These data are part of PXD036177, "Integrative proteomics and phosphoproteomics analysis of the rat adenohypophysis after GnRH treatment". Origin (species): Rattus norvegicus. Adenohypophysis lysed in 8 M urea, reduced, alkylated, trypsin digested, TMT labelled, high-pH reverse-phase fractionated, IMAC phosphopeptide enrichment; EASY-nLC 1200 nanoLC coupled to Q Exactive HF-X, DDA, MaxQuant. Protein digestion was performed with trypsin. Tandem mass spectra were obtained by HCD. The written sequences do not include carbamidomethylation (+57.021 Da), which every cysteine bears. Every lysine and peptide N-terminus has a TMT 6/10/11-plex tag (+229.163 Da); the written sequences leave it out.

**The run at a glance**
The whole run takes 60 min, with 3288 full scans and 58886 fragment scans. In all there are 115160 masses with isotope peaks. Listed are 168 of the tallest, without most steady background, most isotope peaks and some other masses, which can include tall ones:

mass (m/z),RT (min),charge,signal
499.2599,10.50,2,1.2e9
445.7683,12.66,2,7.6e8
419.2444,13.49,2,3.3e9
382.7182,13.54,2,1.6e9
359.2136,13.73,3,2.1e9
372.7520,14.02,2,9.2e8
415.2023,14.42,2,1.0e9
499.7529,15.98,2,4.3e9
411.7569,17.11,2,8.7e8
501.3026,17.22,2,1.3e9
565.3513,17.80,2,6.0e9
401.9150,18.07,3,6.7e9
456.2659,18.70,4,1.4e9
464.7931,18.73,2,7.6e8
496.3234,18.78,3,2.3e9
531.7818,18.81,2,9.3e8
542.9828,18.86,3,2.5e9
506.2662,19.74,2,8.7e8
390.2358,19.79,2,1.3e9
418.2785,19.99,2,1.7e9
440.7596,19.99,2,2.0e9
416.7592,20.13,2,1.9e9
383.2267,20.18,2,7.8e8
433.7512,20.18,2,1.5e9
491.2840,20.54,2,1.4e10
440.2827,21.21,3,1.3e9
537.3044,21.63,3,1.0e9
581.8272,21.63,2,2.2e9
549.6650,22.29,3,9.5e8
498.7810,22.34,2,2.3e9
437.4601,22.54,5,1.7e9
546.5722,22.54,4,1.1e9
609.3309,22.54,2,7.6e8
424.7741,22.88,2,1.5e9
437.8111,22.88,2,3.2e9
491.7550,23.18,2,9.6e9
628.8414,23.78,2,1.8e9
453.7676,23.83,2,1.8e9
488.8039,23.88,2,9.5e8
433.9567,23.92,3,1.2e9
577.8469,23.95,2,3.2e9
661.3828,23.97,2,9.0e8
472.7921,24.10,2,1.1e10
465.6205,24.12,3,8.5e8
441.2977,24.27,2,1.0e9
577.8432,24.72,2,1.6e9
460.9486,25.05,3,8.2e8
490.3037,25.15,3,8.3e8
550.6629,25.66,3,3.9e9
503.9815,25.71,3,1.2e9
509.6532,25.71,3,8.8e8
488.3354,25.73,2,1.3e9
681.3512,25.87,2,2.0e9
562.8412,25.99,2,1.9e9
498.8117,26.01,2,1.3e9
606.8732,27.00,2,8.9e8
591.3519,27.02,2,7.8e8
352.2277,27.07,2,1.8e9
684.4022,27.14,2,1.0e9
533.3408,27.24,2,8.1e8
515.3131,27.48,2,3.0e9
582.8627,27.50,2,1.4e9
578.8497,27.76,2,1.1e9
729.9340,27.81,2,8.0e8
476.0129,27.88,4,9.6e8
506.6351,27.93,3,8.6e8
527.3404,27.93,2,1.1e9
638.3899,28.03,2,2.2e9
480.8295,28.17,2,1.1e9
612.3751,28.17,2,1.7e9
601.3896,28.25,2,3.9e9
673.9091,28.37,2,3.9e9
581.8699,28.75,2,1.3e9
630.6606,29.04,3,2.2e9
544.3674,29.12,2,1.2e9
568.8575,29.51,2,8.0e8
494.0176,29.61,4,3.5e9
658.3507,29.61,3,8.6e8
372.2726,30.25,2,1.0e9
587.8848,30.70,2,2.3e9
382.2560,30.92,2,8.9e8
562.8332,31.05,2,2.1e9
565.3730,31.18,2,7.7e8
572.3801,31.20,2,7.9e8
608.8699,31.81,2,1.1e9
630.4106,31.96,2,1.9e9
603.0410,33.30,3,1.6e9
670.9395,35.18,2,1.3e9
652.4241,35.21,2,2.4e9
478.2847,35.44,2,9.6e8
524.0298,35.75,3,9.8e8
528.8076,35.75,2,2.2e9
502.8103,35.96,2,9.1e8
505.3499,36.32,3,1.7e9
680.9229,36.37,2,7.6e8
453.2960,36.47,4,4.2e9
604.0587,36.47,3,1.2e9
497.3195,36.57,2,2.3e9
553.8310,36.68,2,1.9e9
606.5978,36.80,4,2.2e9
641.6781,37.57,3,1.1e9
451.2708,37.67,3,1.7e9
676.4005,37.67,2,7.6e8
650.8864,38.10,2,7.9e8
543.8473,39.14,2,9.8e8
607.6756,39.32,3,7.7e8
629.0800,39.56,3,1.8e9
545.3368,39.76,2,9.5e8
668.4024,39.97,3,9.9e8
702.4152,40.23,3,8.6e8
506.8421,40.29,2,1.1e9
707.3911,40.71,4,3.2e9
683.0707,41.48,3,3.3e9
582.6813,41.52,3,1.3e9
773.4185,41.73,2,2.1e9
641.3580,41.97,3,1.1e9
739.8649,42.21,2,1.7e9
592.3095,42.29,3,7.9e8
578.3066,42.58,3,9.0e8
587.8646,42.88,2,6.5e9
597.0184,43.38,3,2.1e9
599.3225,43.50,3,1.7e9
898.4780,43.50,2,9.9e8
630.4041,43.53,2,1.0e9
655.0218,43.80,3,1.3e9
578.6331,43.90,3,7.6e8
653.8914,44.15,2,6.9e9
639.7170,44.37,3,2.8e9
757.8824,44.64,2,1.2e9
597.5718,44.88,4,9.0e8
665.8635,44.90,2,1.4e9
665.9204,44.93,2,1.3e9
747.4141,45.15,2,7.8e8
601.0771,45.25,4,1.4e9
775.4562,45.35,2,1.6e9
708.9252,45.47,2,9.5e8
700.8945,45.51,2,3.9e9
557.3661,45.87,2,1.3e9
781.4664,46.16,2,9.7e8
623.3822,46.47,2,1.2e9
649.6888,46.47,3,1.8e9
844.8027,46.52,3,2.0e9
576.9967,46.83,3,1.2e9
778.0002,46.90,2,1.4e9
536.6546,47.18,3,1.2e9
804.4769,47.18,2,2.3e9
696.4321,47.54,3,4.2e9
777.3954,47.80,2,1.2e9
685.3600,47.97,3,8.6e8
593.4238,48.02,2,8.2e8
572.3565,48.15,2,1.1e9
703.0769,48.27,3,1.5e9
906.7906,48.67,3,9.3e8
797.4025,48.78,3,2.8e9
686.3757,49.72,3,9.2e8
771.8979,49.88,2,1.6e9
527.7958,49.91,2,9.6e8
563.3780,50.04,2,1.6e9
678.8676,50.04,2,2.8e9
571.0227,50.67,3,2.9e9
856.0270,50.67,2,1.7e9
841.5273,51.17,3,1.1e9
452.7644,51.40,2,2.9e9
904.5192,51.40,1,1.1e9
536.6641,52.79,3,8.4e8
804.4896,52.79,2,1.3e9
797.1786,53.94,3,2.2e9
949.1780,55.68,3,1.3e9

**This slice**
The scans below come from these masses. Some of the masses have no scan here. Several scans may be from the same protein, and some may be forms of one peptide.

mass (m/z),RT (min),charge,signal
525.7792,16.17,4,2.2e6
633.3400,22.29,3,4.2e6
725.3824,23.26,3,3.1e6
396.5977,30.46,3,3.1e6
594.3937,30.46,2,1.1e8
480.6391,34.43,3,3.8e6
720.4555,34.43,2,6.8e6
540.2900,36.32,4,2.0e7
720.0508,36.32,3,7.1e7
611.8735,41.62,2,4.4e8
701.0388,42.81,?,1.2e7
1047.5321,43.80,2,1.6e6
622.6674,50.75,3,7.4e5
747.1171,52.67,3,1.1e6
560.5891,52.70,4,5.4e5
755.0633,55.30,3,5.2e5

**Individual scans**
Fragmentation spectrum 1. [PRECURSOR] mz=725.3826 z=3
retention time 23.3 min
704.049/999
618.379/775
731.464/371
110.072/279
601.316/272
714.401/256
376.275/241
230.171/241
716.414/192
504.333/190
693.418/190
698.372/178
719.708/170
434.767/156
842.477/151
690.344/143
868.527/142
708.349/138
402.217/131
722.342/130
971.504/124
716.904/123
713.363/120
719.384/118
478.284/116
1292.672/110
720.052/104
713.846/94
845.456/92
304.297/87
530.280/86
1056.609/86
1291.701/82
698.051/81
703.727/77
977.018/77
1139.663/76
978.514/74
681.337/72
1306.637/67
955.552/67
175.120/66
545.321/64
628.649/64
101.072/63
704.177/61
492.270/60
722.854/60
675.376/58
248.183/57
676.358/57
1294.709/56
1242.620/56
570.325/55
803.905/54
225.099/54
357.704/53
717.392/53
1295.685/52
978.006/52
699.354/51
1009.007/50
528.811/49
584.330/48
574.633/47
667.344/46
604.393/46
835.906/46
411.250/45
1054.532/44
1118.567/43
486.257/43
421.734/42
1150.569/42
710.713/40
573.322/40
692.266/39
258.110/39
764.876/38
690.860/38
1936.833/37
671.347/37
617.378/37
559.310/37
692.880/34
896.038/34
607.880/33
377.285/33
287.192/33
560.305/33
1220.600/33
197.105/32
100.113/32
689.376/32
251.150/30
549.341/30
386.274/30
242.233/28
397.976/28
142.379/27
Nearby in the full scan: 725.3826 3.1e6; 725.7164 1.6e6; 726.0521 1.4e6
Possible identities:
1. GDGAALQEM(ox)TSHINQK: 99%
Source protein: Pre-rRNA-processing protein TSR2 homolog (Tsr2, A0A8I5ZLR7)
Peak labels:
704.049 p-CH4SO^3+
618.379 y3
731.464 y4
110.072 imm(H)
601.316 b5
714.401 b6
376.275 y1
230.171 cleaved tag
504.333 y2
719.708 p-NH3^3+
434.767 y5^2+
868.527 y5
402.217 b2
722.342 b12^2+
971.504 b8
719.384 p-H2O^3+
478.284 y6^2+
530.280 b4
1056.609 y7
1306.637 b11
955.552 y6
101.072 imm(Q)
1242.620 b11-CH4SO
528.811 y7^2+
835.906 b14^2+
573.322 a5
287.192 b1

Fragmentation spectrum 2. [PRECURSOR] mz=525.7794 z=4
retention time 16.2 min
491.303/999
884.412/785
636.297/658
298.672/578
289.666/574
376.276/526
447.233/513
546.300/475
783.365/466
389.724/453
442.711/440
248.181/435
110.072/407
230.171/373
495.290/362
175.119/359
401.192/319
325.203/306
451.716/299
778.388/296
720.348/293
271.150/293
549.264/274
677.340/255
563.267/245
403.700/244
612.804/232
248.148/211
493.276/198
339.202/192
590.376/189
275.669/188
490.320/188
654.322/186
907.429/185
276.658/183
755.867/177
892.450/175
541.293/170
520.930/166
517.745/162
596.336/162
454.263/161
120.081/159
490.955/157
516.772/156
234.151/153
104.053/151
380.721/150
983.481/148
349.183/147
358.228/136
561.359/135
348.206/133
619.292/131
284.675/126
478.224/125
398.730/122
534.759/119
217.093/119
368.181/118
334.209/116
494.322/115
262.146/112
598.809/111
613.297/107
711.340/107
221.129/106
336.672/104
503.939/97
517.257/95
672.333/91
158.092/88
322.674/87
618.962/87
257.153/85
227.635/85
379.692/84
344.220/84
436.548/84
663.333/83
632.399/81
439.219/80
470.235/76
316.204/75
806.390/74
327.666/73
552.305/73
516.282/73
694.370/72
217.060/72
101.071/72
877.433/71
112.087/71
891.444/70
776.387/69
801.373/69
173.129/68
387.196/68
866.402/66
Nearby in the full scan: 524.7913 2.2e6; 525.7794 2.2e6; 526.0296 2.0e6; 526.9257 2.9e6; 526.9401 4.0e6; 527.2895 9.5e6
Possible identities:
1. YHQSGHEGVTNAVDK: 99%
Source protein: CD151 antigen (Cd151, Q9QZA6)
Peak labels:
491.303 y2
376.276 y1
110.072 imm(H)
230.171 cleaved tag
720.348 b11^2+
563.267 b8^2+
612.804 b9^2+
590.376 y3
654.322 b10-H2O^2+
755.867 b12^2+
534.759 b7^2+
711.340 b11-H2O^2+
663.333 b10^2+
470.235 b6^2+
101.071 imm(Q)

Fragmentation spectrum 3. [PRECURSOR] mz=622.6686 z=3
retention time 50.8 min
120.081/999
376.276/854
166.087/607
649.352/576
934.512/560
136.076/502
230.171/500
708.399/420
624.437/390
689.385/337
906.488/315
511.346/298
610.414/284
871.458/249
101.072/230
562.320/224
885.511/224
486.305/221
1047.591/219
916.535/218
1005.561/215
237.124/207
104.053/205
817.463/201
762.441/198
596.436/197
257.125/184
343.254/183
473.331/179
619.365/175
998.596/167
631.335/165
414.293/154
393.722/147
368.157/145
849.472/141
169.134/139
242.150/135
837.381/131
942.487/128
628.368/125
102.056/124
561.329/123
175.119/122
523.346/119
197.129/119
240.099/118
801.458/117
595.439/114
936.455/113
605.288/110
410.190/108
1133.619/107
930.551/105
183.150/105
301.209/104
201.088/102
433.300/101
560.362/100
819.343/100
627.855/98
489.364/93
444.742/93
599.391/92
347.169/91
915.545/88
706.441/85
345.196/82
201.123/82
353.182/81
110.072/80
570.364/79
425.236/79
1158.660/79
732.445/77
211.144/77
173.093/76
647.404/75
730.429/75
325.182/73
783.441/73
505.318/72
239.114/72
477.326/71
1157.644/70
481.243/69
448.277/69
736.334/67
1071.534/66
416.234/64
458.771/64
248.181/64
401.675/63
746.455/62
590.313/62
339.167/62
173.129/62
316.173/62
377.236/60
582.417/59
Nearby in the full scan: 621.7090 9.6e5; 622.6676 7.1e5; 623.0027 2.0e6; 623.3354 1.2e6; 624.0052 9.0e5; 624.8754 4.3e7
Possible identities:
1. TCNMTVLSMLPTLR: 90%
Source protein: Peroxisomal biogenesis factor 3 (Pex3, Q9JJK4)
Peak labels:
230.171 cleaved tag
486.305 y4
104.053 imm(M)
817.463 y7
837.381 b5
175.119 y1
936.455 b6
605.288 b3
930.551 y8
599.391 y5
730.429 y6
736.334 b4

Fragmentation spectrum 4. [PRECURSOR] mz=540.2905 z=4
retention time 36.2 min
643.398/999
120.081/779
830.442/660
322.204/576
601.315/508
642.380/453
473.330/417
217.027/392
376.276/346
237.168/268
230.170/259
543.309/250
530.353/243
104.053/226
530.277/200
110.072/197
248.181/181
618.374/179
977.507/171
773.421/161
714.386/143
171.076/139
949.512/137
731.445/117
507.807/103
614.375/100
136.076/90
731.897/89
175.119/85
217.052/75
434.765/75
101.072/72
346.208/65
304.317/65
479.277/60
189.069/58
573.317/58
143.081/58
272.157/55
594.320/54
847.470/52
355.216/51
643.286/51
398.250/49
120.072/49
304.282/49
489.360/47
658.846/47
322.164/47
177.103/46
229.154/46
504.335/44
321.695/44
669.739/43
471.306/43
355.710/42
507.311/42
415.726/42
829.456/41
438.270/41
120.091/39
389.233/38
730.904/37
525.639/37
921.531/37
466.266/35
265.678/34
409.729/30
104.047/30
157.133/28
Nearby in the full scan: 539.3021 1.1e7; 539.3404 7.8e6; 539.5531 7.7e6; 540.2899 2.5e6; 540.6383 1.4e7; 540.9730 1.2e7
Against scan 1, the neutral mass is about 15.99 Da lighter. Recurring here: scan 1's b4, b5, y1, y2, y3 and y5^2+.
Possible identities:
1. GDGAALQEMTSHINQK: 99%
Source protein: Pre-rRNA-processing protein TSR2 homolog (Tsr2, A0A8I5ZLR7)
Peak labels:
601.315 b5
376.276 y1
230.170 cleaved tag
104.053 imm(M)
530.277 b4
110.072 imm(H)
618.374 y3
434.765 y5^2+
101.072 imm(Q)
573.317 a5
594.320 y8^2+
658.846 y9^2+
504.335 y2

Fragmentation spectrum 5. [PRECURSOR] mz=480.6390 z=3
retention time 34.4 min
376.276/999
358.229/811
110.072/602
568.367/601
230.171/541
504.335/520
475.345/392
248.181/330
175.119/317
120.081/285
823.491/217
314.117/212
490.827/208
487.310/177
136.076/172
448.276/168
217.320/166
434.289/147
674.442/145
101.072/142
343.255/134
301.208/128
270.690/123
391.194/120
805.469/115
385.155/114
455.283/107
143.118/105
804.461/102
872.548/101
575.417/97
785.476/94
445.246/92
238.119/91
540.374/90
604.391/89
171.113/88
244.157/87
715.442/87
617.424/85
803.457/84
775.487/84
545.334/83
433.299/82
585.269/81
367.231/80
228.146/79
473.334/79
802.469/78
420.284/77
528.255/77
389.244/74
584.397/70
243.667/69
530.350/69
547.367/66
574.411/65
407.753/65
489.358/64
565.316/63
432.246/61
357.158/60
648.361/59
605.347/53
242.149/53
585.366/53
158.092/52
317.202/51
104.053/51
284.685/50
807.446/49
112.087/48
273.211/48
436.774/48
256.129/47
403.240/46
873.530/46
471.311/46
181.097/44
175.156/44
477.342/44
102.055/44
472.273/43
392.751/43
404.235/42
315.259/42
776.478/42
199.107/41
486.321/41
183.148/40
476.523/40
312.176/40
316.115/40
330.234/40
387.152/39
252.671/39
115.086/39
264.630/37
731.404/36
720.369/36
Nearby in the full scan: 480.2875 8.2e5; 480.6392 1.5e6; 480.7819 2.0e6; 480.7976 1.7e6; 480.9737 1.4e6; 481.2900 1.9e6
Possible identities:
1. QPLPTGLQK: 99%
Source protein: Vacuolar protein sorting-associated protein 33A (Vps33a, A0A9K3Y802)
Peak labels:
376.276 y1
358.229 b1
568.367 b3
230.171 cleaved tag
504.335 y2
823.491 b6
487.310 y2-NH3
674.442 y4
101.072 imm(Q)
455.283 b2
872.548 y6
238.119 PTG-H2O internal
540.374 a3
244.157 y2-NH3^2+
617.424 y3
775.487 y5
436.774 y6^2+
256.129 PTG internal
486.321 y2-H2O
330.234 a1
252.671 y2^2+

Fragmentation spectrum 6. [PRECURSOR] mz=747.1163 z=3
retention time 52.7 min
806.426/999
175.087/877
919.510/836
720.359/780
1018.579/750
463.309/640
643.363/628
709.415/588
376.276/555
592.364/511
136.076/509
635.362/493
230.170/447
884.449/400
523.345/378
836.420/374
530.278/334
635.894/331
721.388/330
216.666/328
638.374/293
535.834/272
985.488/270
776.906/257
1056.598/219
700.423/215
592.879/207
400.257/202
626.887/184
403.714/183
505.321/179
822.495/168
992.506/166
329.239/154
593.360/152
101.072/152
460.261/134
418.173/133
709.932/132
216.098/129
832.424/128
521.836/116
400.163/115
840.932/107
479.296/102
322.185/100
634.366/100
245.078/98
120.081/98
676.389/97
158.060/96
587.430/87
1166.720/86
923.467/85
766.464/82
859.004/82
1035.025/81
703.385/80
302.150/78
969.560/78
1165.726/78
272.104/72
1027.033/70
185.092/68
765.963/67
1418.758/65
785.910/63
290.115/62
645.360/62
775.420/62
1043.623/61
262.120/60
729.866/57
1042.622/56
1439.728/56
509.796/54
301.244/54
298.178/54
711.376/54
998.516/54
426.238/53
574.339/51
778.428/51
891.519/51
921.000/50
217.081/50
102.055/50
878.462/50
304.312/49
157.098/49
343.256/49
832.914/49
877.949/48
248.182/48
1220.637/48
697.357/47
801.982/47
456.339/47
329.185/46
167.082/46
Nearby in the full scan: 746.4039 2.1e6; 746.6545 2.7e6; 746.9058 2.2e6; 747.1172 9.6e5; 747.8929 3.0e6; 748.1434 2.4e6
Possible identities:
1. KPDGTLISFIADFK: 99%
Source protein: Out at first protein homolog (Oaf, Q6AYE5)
Peak labels:
709.415 y4
376.276 y1
230.170 cleaved tag
523.345 y2
635.894 b8^2+
638.374 y3
535.834 b6^2+
1056.598 y7
700.423 b9-H2O^2+
400.257 b3^2+
626.887 b8-H2O^2+
822.495 y5
479.296 b5^2+
120.081 imm(F)
587.430 b1
1166.720 b7-NH3
766.464 b10^2+ M+1
859.004 b12^2+
969.560 y6
1165.726 b7-H2O
765.963 b10^2+
778.428 y12^2+

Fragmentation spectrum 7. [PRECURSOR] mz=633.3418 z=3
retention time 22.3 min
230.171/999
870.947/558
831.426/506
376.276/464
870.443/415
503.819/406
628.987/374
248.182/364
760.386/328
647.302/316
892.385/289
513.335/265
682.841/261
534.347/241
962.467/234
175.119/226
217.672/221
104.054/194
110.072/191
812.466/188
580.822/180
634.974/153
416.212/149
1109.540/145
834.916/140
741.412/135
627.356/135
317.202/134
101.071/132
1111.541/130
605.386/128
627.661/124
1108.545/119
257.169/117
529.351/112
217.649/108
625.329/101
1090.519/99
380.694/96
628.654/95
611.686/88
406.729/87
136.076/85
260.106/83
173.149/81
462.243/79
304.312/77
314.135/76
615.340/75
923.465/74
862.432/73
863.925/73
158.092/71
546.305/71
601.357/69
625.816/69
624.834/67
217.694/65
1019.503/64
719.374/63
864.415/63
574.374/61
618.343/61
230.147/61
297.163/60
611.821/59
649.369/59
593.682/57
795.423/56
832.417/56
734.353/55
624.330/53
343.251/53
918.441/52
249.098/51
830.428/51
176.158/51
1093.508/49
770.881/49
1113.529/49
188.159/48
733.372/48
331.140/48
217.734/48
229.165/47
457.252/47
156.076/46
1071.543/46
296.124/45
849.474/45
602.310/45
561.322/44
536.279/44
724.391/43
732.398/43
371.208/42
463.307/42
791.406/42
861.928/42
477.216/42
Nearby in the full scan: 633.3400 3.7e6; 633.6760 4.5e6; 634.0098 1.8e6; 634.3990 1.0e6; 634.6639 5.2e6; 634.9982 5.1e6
Possible identities:
1. SCWNDKDASK: 99%
Source protein: Peroxisomal biogenesis factor 3 (Pex3, Q9JJK4)
Peak labels:
230.171 cleaved tag
376.276 y1
503.819 y5^2+
892.385 b5
682.841 b7^2+
534.347 y3
317.202 b1
627.661 p-NH3^3+
625.329 b6^2+
618.343 y7^2+
649.369 y4
561.322 y6^2+
463.307 y2
791.406 y9^2+

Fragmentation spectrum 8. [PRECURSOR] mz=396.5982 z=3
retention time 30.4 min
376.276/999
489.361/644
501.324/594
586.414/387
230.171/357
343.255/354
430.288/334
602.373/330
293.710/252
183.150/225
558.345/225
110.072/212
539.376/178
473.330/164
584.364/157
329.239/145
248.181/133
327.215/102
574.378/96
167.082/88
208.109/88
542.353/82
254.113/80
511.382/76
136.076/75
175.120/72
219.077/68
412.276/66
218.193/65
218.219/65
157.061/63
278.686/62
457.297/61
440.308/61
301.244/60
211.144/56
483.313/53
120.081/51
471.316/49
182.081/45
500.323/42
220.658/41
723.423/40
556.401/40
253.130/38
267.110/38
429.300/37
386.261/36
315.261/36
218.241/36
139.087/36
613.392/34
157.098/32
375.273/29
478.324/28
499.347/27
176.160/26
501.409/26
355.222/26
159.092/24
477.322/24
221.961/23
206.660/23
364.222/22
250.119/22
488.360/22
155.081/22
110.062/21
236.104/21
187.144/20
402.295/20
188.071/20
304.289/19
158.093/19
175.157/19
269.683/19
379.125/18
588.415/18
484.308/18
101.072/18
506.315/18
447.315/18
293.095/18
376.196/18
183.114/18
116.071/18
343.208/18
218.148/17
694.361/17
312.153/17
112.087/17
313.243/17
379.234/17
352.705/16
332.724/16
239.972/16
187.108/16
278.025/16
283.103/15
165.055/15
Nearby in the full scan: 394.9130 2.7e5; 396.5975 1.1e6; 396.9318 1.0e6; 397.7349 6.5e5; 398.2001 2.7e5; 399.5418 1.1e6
Possible identities:
1. VTATPLK: 90%
Source protein: Pre-rRNA-processing protein TSR2 homolog (Tsr2, A0A8I5ZLR7)
Peak labels:
376.276 y1
489.361 y2
501.324 b3
586.414 y3
230.171 cleaved tag
430.288 b2
602.373 b4
293.710 y3^2+
183.150 PL-CO internal
473.330 a3
584.364 b4-H2O
329.239 b1
574.378 a4
412.276 b2-H2O
301.244 a1
211.144 PL internal
483.313 b3-H2O
402.295 a2

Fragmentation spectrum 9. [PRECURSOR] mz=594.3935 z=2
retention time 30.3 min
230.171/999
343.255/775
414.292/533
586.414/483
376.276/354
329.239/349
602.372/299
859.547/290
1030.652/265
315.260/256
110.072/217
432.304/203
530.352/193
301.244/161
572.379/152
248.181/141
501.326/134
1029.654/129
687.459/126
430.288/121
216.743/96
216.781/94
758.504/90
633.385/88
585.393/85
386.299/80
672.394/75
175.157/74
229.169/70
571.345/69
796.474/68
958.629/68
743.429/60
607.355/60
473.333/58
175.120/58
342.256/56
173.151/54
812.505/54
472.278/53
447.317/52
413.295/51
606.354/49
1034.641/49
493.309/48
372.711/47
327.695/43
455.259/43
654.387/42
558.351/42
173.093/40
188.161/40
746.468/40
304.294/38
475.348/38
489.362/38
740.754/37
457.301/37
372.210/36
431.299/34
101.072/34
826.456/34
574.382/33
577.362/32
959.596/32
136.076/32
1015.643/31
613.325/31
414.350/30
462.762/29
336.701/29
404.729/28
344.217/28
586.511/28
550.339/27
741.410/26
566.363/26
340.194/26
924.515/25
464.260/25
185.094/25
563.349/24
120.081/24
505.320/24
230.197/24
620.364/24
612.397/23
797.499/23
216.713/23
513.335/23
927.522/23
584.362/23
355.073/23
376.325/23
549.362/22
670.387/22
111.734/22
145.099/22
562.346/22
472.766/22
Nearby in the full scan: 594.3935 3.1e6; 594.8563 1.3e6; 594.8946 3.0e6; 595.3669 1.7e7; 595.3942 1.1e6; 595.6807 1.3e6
Same neutral mass as scan 8, in a different charge state and at about the same time. Shared peaks include that scan's b1, b2, b3, b4, y1, y2 and y3.
Possible identities:
1. VTATPLK: 99%
Source protein: Pre-rRNA-processing protein TSR2 homolog (Tsr2, A0A8I5ZLR7)
Peak labels:
230.171 cleaved tag
586.414 y3
376.276 y1
329.239 b1
602.372 b4
859.547 y6
301.244 a1
501.326 b3
687.459 y4
430.288 b2
758.504 y5
585.393 p-H2O^2+
473.333 a3
812.505 b6
489.362 y2
574.382 a4
584.362 b4-H2O

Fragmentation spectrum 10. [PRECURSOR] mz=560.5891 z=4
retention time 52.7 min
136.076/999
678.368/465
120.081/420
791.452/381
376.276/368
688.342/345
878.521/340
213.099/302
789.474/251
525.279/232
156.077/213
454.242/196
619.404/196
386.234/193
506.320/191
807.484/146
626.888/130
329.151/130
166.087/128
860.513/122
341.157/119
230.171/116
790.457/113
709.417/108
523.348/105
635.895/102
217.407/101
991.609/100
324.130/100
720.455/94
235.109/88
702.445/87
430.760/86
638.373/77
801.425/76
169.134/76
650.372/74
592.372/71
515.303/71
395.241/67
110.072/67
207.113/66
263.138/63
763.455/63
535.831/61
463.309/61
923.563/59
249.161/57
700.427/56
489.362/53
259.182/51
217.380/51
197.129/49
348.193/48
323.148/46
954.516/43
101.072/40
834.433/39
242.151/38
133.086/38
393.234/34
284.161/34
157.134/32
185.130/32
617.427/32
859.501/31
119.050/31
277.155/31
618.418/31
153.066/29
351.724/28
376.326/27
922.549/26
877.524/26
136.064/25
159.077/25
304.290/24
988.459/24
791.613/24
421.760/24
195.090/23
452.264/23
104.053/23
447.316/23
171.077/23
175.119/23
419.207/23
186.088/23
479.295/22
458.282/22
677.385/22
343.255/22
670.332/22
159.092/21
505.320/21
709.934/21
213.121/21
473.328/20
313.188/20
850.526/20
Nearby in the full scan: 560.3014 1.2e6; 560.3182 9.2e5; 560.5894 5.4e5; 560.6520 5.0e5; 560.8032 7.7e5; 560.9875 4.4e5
The same neutral mass as scan 6, in a different charge state and at about the same time. Recurring here: scan 6's b5^2+, b6^2+, b8^2+, y1, y2, y3 and y4.
Possible identities:
1. KPDGTLISFIADFK: 99%
Source protein: Out at first protein homolog (Oaf, Q6AYE5)
Peak labels:
120.081 imm(F)
376.276 y1
506.320 y2-NH3
626.888 b8-H2O^2+
230.171 cleaved tag
709.417 y4
523.348 y2
635.895 b8^2+
638.373 y3
592.372 b7^2+
535.831 b6^2+
700.427 b9-H2O^2+
479.295 b5^2+

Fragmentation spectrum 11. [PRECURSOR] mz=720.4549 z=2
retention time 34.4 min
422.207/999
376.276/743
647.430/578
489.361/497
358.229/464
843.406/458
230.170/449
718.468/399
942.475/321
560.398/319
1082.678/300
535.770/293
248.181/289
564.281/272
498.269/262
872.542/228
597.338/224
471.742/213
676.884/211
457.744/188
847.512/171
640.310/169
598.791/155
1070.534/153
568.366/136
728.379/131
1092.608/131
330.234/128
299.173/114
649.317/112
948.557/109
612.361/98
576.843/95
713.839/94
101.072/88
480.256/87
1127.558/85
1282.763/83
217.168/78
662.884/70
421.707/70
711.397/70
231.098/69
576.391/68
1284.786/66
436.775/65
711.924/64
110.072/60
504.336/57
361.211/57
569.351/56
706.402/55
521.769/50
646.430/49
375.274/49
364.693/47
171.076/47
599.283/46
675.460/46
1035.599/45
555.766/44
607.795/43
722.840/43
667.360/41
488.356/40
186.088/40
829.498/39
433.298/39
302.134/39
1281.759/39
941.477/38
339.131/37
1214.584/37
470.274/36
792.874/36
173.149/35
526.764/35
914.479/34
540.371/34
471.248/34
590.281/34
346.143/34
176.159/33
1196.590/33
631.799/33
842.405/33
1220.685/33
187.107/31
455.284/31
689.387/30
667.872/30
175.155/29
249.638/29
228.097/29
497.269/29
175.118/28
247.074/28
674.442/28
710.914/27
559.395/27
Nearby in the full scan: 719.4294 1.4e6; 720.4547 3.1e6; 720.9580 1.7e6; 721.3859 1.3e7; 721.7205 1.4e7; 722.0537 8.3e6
The same neutral mass as scan 5, in a different charge state and at about the same time. Shared peaks include that scan's b1, b2, b3, y1, y2, y4, y6 and y6^2+.
Possible identities:
1. QPLPTGLQK: 98%
Source protein: Vacuolar protein sorting-associated protein 33A (Vps33a, A0A9K3Y802)
Peak labels:
376.276 y1
358.229 b1
230.170 cleaved tag
1082.678 y8
872.542 y6
568.366 b3
330.234 a1
101.072 imm(Q)
436.775 y6^2+
504.336 y2
540.371 a3
455.284 b2
674.442 y4
Looks chimeric with: MHVMDVQGSTEASAIK (3+, m/z 721.39): y2 489.361, b2 498.269, y3 560.398, b3 597.338, y4 647.430, y5 718.468, b4 728.379, b5 843.406, y6 847.512, b6 942.475, y7 948.557, b7 1070.534, y9 1092.608, b8 1127.558, b9 1214.584

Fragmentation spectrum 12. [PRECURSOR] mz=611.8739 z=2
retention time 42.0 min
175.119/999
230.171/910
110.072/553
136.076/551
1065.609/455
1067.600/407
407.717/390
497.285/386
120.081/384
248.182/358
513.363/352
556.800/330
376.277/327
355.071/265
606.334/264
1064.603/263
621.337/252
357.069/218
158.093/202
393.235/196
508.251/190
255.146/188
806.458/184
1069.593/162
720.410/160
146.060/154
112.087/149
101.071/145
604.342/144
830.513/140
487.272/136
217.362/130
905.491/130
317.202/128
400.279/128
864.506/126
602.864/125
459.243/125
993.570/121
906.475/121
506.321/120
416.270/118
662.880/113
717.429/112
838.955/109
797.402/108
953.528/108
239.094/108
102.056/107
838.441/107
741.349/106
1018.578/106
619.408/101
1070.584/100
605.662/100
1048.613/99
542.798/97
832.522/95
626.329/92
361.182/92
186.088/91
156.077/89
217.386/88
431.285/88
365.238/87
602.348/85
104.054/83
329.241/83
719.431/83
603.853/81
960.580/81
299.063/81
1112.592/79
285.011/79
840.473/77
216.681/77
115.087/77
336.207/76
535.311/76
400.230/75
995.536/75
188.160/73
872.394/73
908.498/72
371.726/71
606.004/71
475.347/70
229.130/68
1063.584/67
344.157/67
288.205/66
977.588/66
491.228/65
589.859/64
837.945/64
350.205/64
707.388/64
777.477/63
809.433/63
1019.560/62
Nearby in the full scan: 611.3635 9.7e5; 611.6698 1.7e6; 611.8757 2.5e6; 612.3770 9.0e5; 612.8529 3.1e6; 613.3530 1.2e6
Possible identities:
1. YLLGTSLAR: 90%
2. LYISQTLR: 10%
Source protein: Argininosuccinate synthase (Ass1, P09034)
Peak labels, taking the likeliest candidate:
175.119 y1
230.171 cleaved tag
136.076 imm(Y)
158.093 y1-NH3
393.235 b1
112.087 imm(R-NH3)
604.342 y6
830.513 y8
864.506 b6
602.864 p-H2O^2+
506.321 b2
717.429 y7
619.408 b3
365.238 a1
229.130 y2-NH3
977.588 b7
777.477 b5

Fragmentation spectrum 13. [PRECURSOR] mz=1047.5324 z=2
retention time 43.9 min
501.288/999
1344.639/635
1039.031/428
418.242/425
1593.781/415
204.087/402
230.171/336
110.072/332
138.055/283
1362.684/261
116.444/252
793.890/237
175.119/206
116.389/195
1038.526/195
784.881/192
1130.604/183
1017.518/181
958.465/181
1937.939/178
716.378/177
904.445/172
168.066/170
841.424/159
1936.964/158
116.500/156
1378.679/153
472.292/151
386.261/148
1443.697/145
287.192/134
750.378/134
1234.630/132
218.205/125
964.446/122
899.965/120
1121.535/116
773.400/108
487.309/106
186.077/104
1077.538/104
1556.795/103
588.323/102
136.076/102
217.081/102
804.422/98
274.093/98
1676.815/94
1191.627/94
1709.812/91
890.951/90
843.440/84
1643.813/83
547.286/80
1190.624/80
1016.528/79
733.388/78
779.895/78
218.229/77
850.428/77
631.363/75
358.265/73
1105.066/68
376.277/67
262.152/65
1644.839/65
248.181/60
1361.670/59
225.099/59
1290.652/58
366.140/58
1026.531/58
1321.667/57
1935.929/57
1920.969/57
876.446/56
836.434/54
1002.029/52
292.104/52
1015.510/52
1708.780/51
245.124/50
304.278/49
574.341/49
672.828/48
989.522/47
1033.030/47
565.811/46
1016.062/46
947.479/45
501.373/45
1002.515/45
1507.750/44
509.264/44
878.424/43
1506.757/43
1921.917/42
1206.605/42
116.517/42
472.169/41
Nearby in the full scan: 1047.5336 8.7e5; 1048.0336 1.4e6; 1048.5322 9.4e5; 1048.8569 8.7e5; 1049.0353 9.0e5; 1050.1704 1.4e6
Possible identities:
1. GVDSQGMLLCASVEGVSR: 99%
Source protein: Tyrosine--tRNA ligase, cytoplasmic (Yars1, Q4KM49)
Peak labels:
501.288 b3
1344.639 b11-NH3
1039.031 p-NH3^2+
418.242 y4
1593.781 y15
230.171 cleaved tag
175.119 y1
1038.526 p-H2O^2+
1130.604 b9
1017.518 b8
716.378 b5
904.445 b7
1378.679 y13
386.261 b2
287.192 b1
964.446 y9
773.400 b6
1077.538 y10
588.323 b4
804.422 y8
1676.815 b14
1191.627 y11 M+1
547.286 y5
1190.624 y11
733.388 y7
358.265 a2
262.152 y2
1361.670 b11
1290.652 b10
1321.667 y12
876.446 a7
1708.780 y16
245.124 y2-NH3
1507.750 y14 M+1
1506.757 y14

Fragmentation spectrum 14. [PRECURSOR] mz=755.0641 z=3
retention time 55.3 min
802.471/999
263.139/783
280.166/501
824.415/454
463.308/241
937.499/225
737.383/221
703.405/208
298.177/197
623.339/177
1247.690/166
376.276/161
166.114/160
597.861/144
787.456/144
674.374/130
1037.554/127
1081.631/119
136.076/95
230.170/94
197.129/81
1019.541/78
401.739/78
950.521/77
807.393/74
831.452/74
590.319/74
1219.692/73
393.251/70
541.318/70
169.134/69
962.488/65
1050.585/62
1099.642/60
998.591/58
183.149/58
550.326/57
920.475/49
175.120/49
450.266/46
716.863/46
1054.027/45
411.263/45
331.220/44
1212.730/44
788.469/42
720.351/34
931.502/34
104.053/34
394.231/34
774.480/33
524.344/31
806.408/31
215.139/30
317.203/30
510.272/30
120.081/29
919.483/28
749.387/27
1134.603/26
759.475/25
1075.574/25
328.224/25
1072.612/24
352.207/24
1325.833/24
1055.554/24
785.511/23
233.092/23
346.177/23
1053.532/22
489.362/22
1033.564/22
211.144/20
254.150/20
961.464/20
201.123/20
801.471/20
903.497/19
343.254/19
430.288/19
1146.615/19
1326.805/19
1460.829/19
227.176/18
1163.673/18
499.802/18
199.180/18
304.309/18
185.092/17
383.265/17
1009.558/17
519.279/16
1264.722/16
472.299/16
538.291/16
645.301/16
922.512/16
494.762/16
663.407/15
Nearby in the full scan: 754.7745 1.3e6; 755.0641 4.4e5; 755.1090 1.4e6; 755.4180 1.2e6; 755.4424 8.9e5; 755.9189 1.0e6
Possible identities:
1. LELMDMIAENVLSEDRR: 90%
Source protein: Vacuolar protein sorting-associated protein 33A (Vps33a, A0A9K3Y802)
Peak labels:
166.114 y2^2+
230.170 cleaved tag
831.452 b5
962.488 b6
175.120 y1
716.863 y12^2+
331.220 y2
104.053 imm(M)
749.387 p-NH3^3+
1075.574 b7
343.254 b1
1146.615 b8
472.299 b2
645.301 y5-NH3
494.762 y8^2+
Looks chimeric with: SLCLVPVTLLLSNCSK (3+, m/z 754.78): y1 376.276, b2 430.288, y2 463.308, b3 590.319, y3 623.339, b4 703.405, y4 737.383, b5 802.471, y5 824.415, y6 937.499, b7 998.591, y7 1050.585, b8 1099.642, y8 1163.673, b9 1212.730, y9 1264.722, y11 1460.829

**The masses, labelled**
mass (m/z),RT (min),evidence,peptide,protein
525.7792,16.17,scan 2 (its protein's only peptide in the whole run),YHQSGHEGVTNAVDK,Cd151 (rests on one peptide)
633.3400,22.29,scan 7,SCWNDKDASK,Pex3
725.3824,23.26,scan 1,GDGAALQEM(ox)TSHINQK,Tsr2
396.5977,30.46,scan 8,VTATPLK,Tsr2
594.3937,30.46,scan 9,VTATPLK,Tsr2
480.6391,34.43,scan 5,QPLPTGLQK,Vps33a
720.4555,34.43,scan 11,QPLPTGLQK,Vps33a
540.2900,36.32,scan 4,GDGAALQEMTSHINQK,Tsr2
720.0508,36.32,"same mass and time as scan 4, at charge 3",GDGAALQEMTSHINQK,Tsr2
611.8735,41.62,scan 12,YLLGTSLAR,Ass1
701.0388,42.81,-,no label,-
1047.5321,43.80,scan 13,GVDSQGMLLCASVEGVSR,Yars1
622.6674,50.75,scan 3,TCNMTVLSMLPTLR,Pex3
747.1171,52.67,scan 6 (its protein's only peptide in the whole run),KPDGTLISFIADFK,Oaf (rests on one peptide)
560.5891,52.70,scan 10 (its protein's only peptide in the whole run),KPDGTLISFIADFK,Oaf (rests on one peptide)
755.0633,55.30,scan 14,LELMDMIAENVLSEDRR,Vps33a

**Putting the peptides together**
- Scans 1, 4, 8 and 9: 2 peptides of Pre-rRNA-processing protein TSR2 homolog (Tsr2, A0A8I5ZLR7). These scans cover residues 139-154 and 158-164 of its 227 residues.
- Scans 3 and 7: 2 peptides of Peroxisomal biogenesis factor 3 (Pex3, Q9JJK4). These scans cover residues 64-77 and 221-230 of its 372 residues.
- Scans 5, 11 and 14: 2 peptides of Vacuolar protein sorting-associated protein 33A (Vps33a, A0A9K3Y802). These scans cover residues 87-103 and 528-536 of its 597 residues.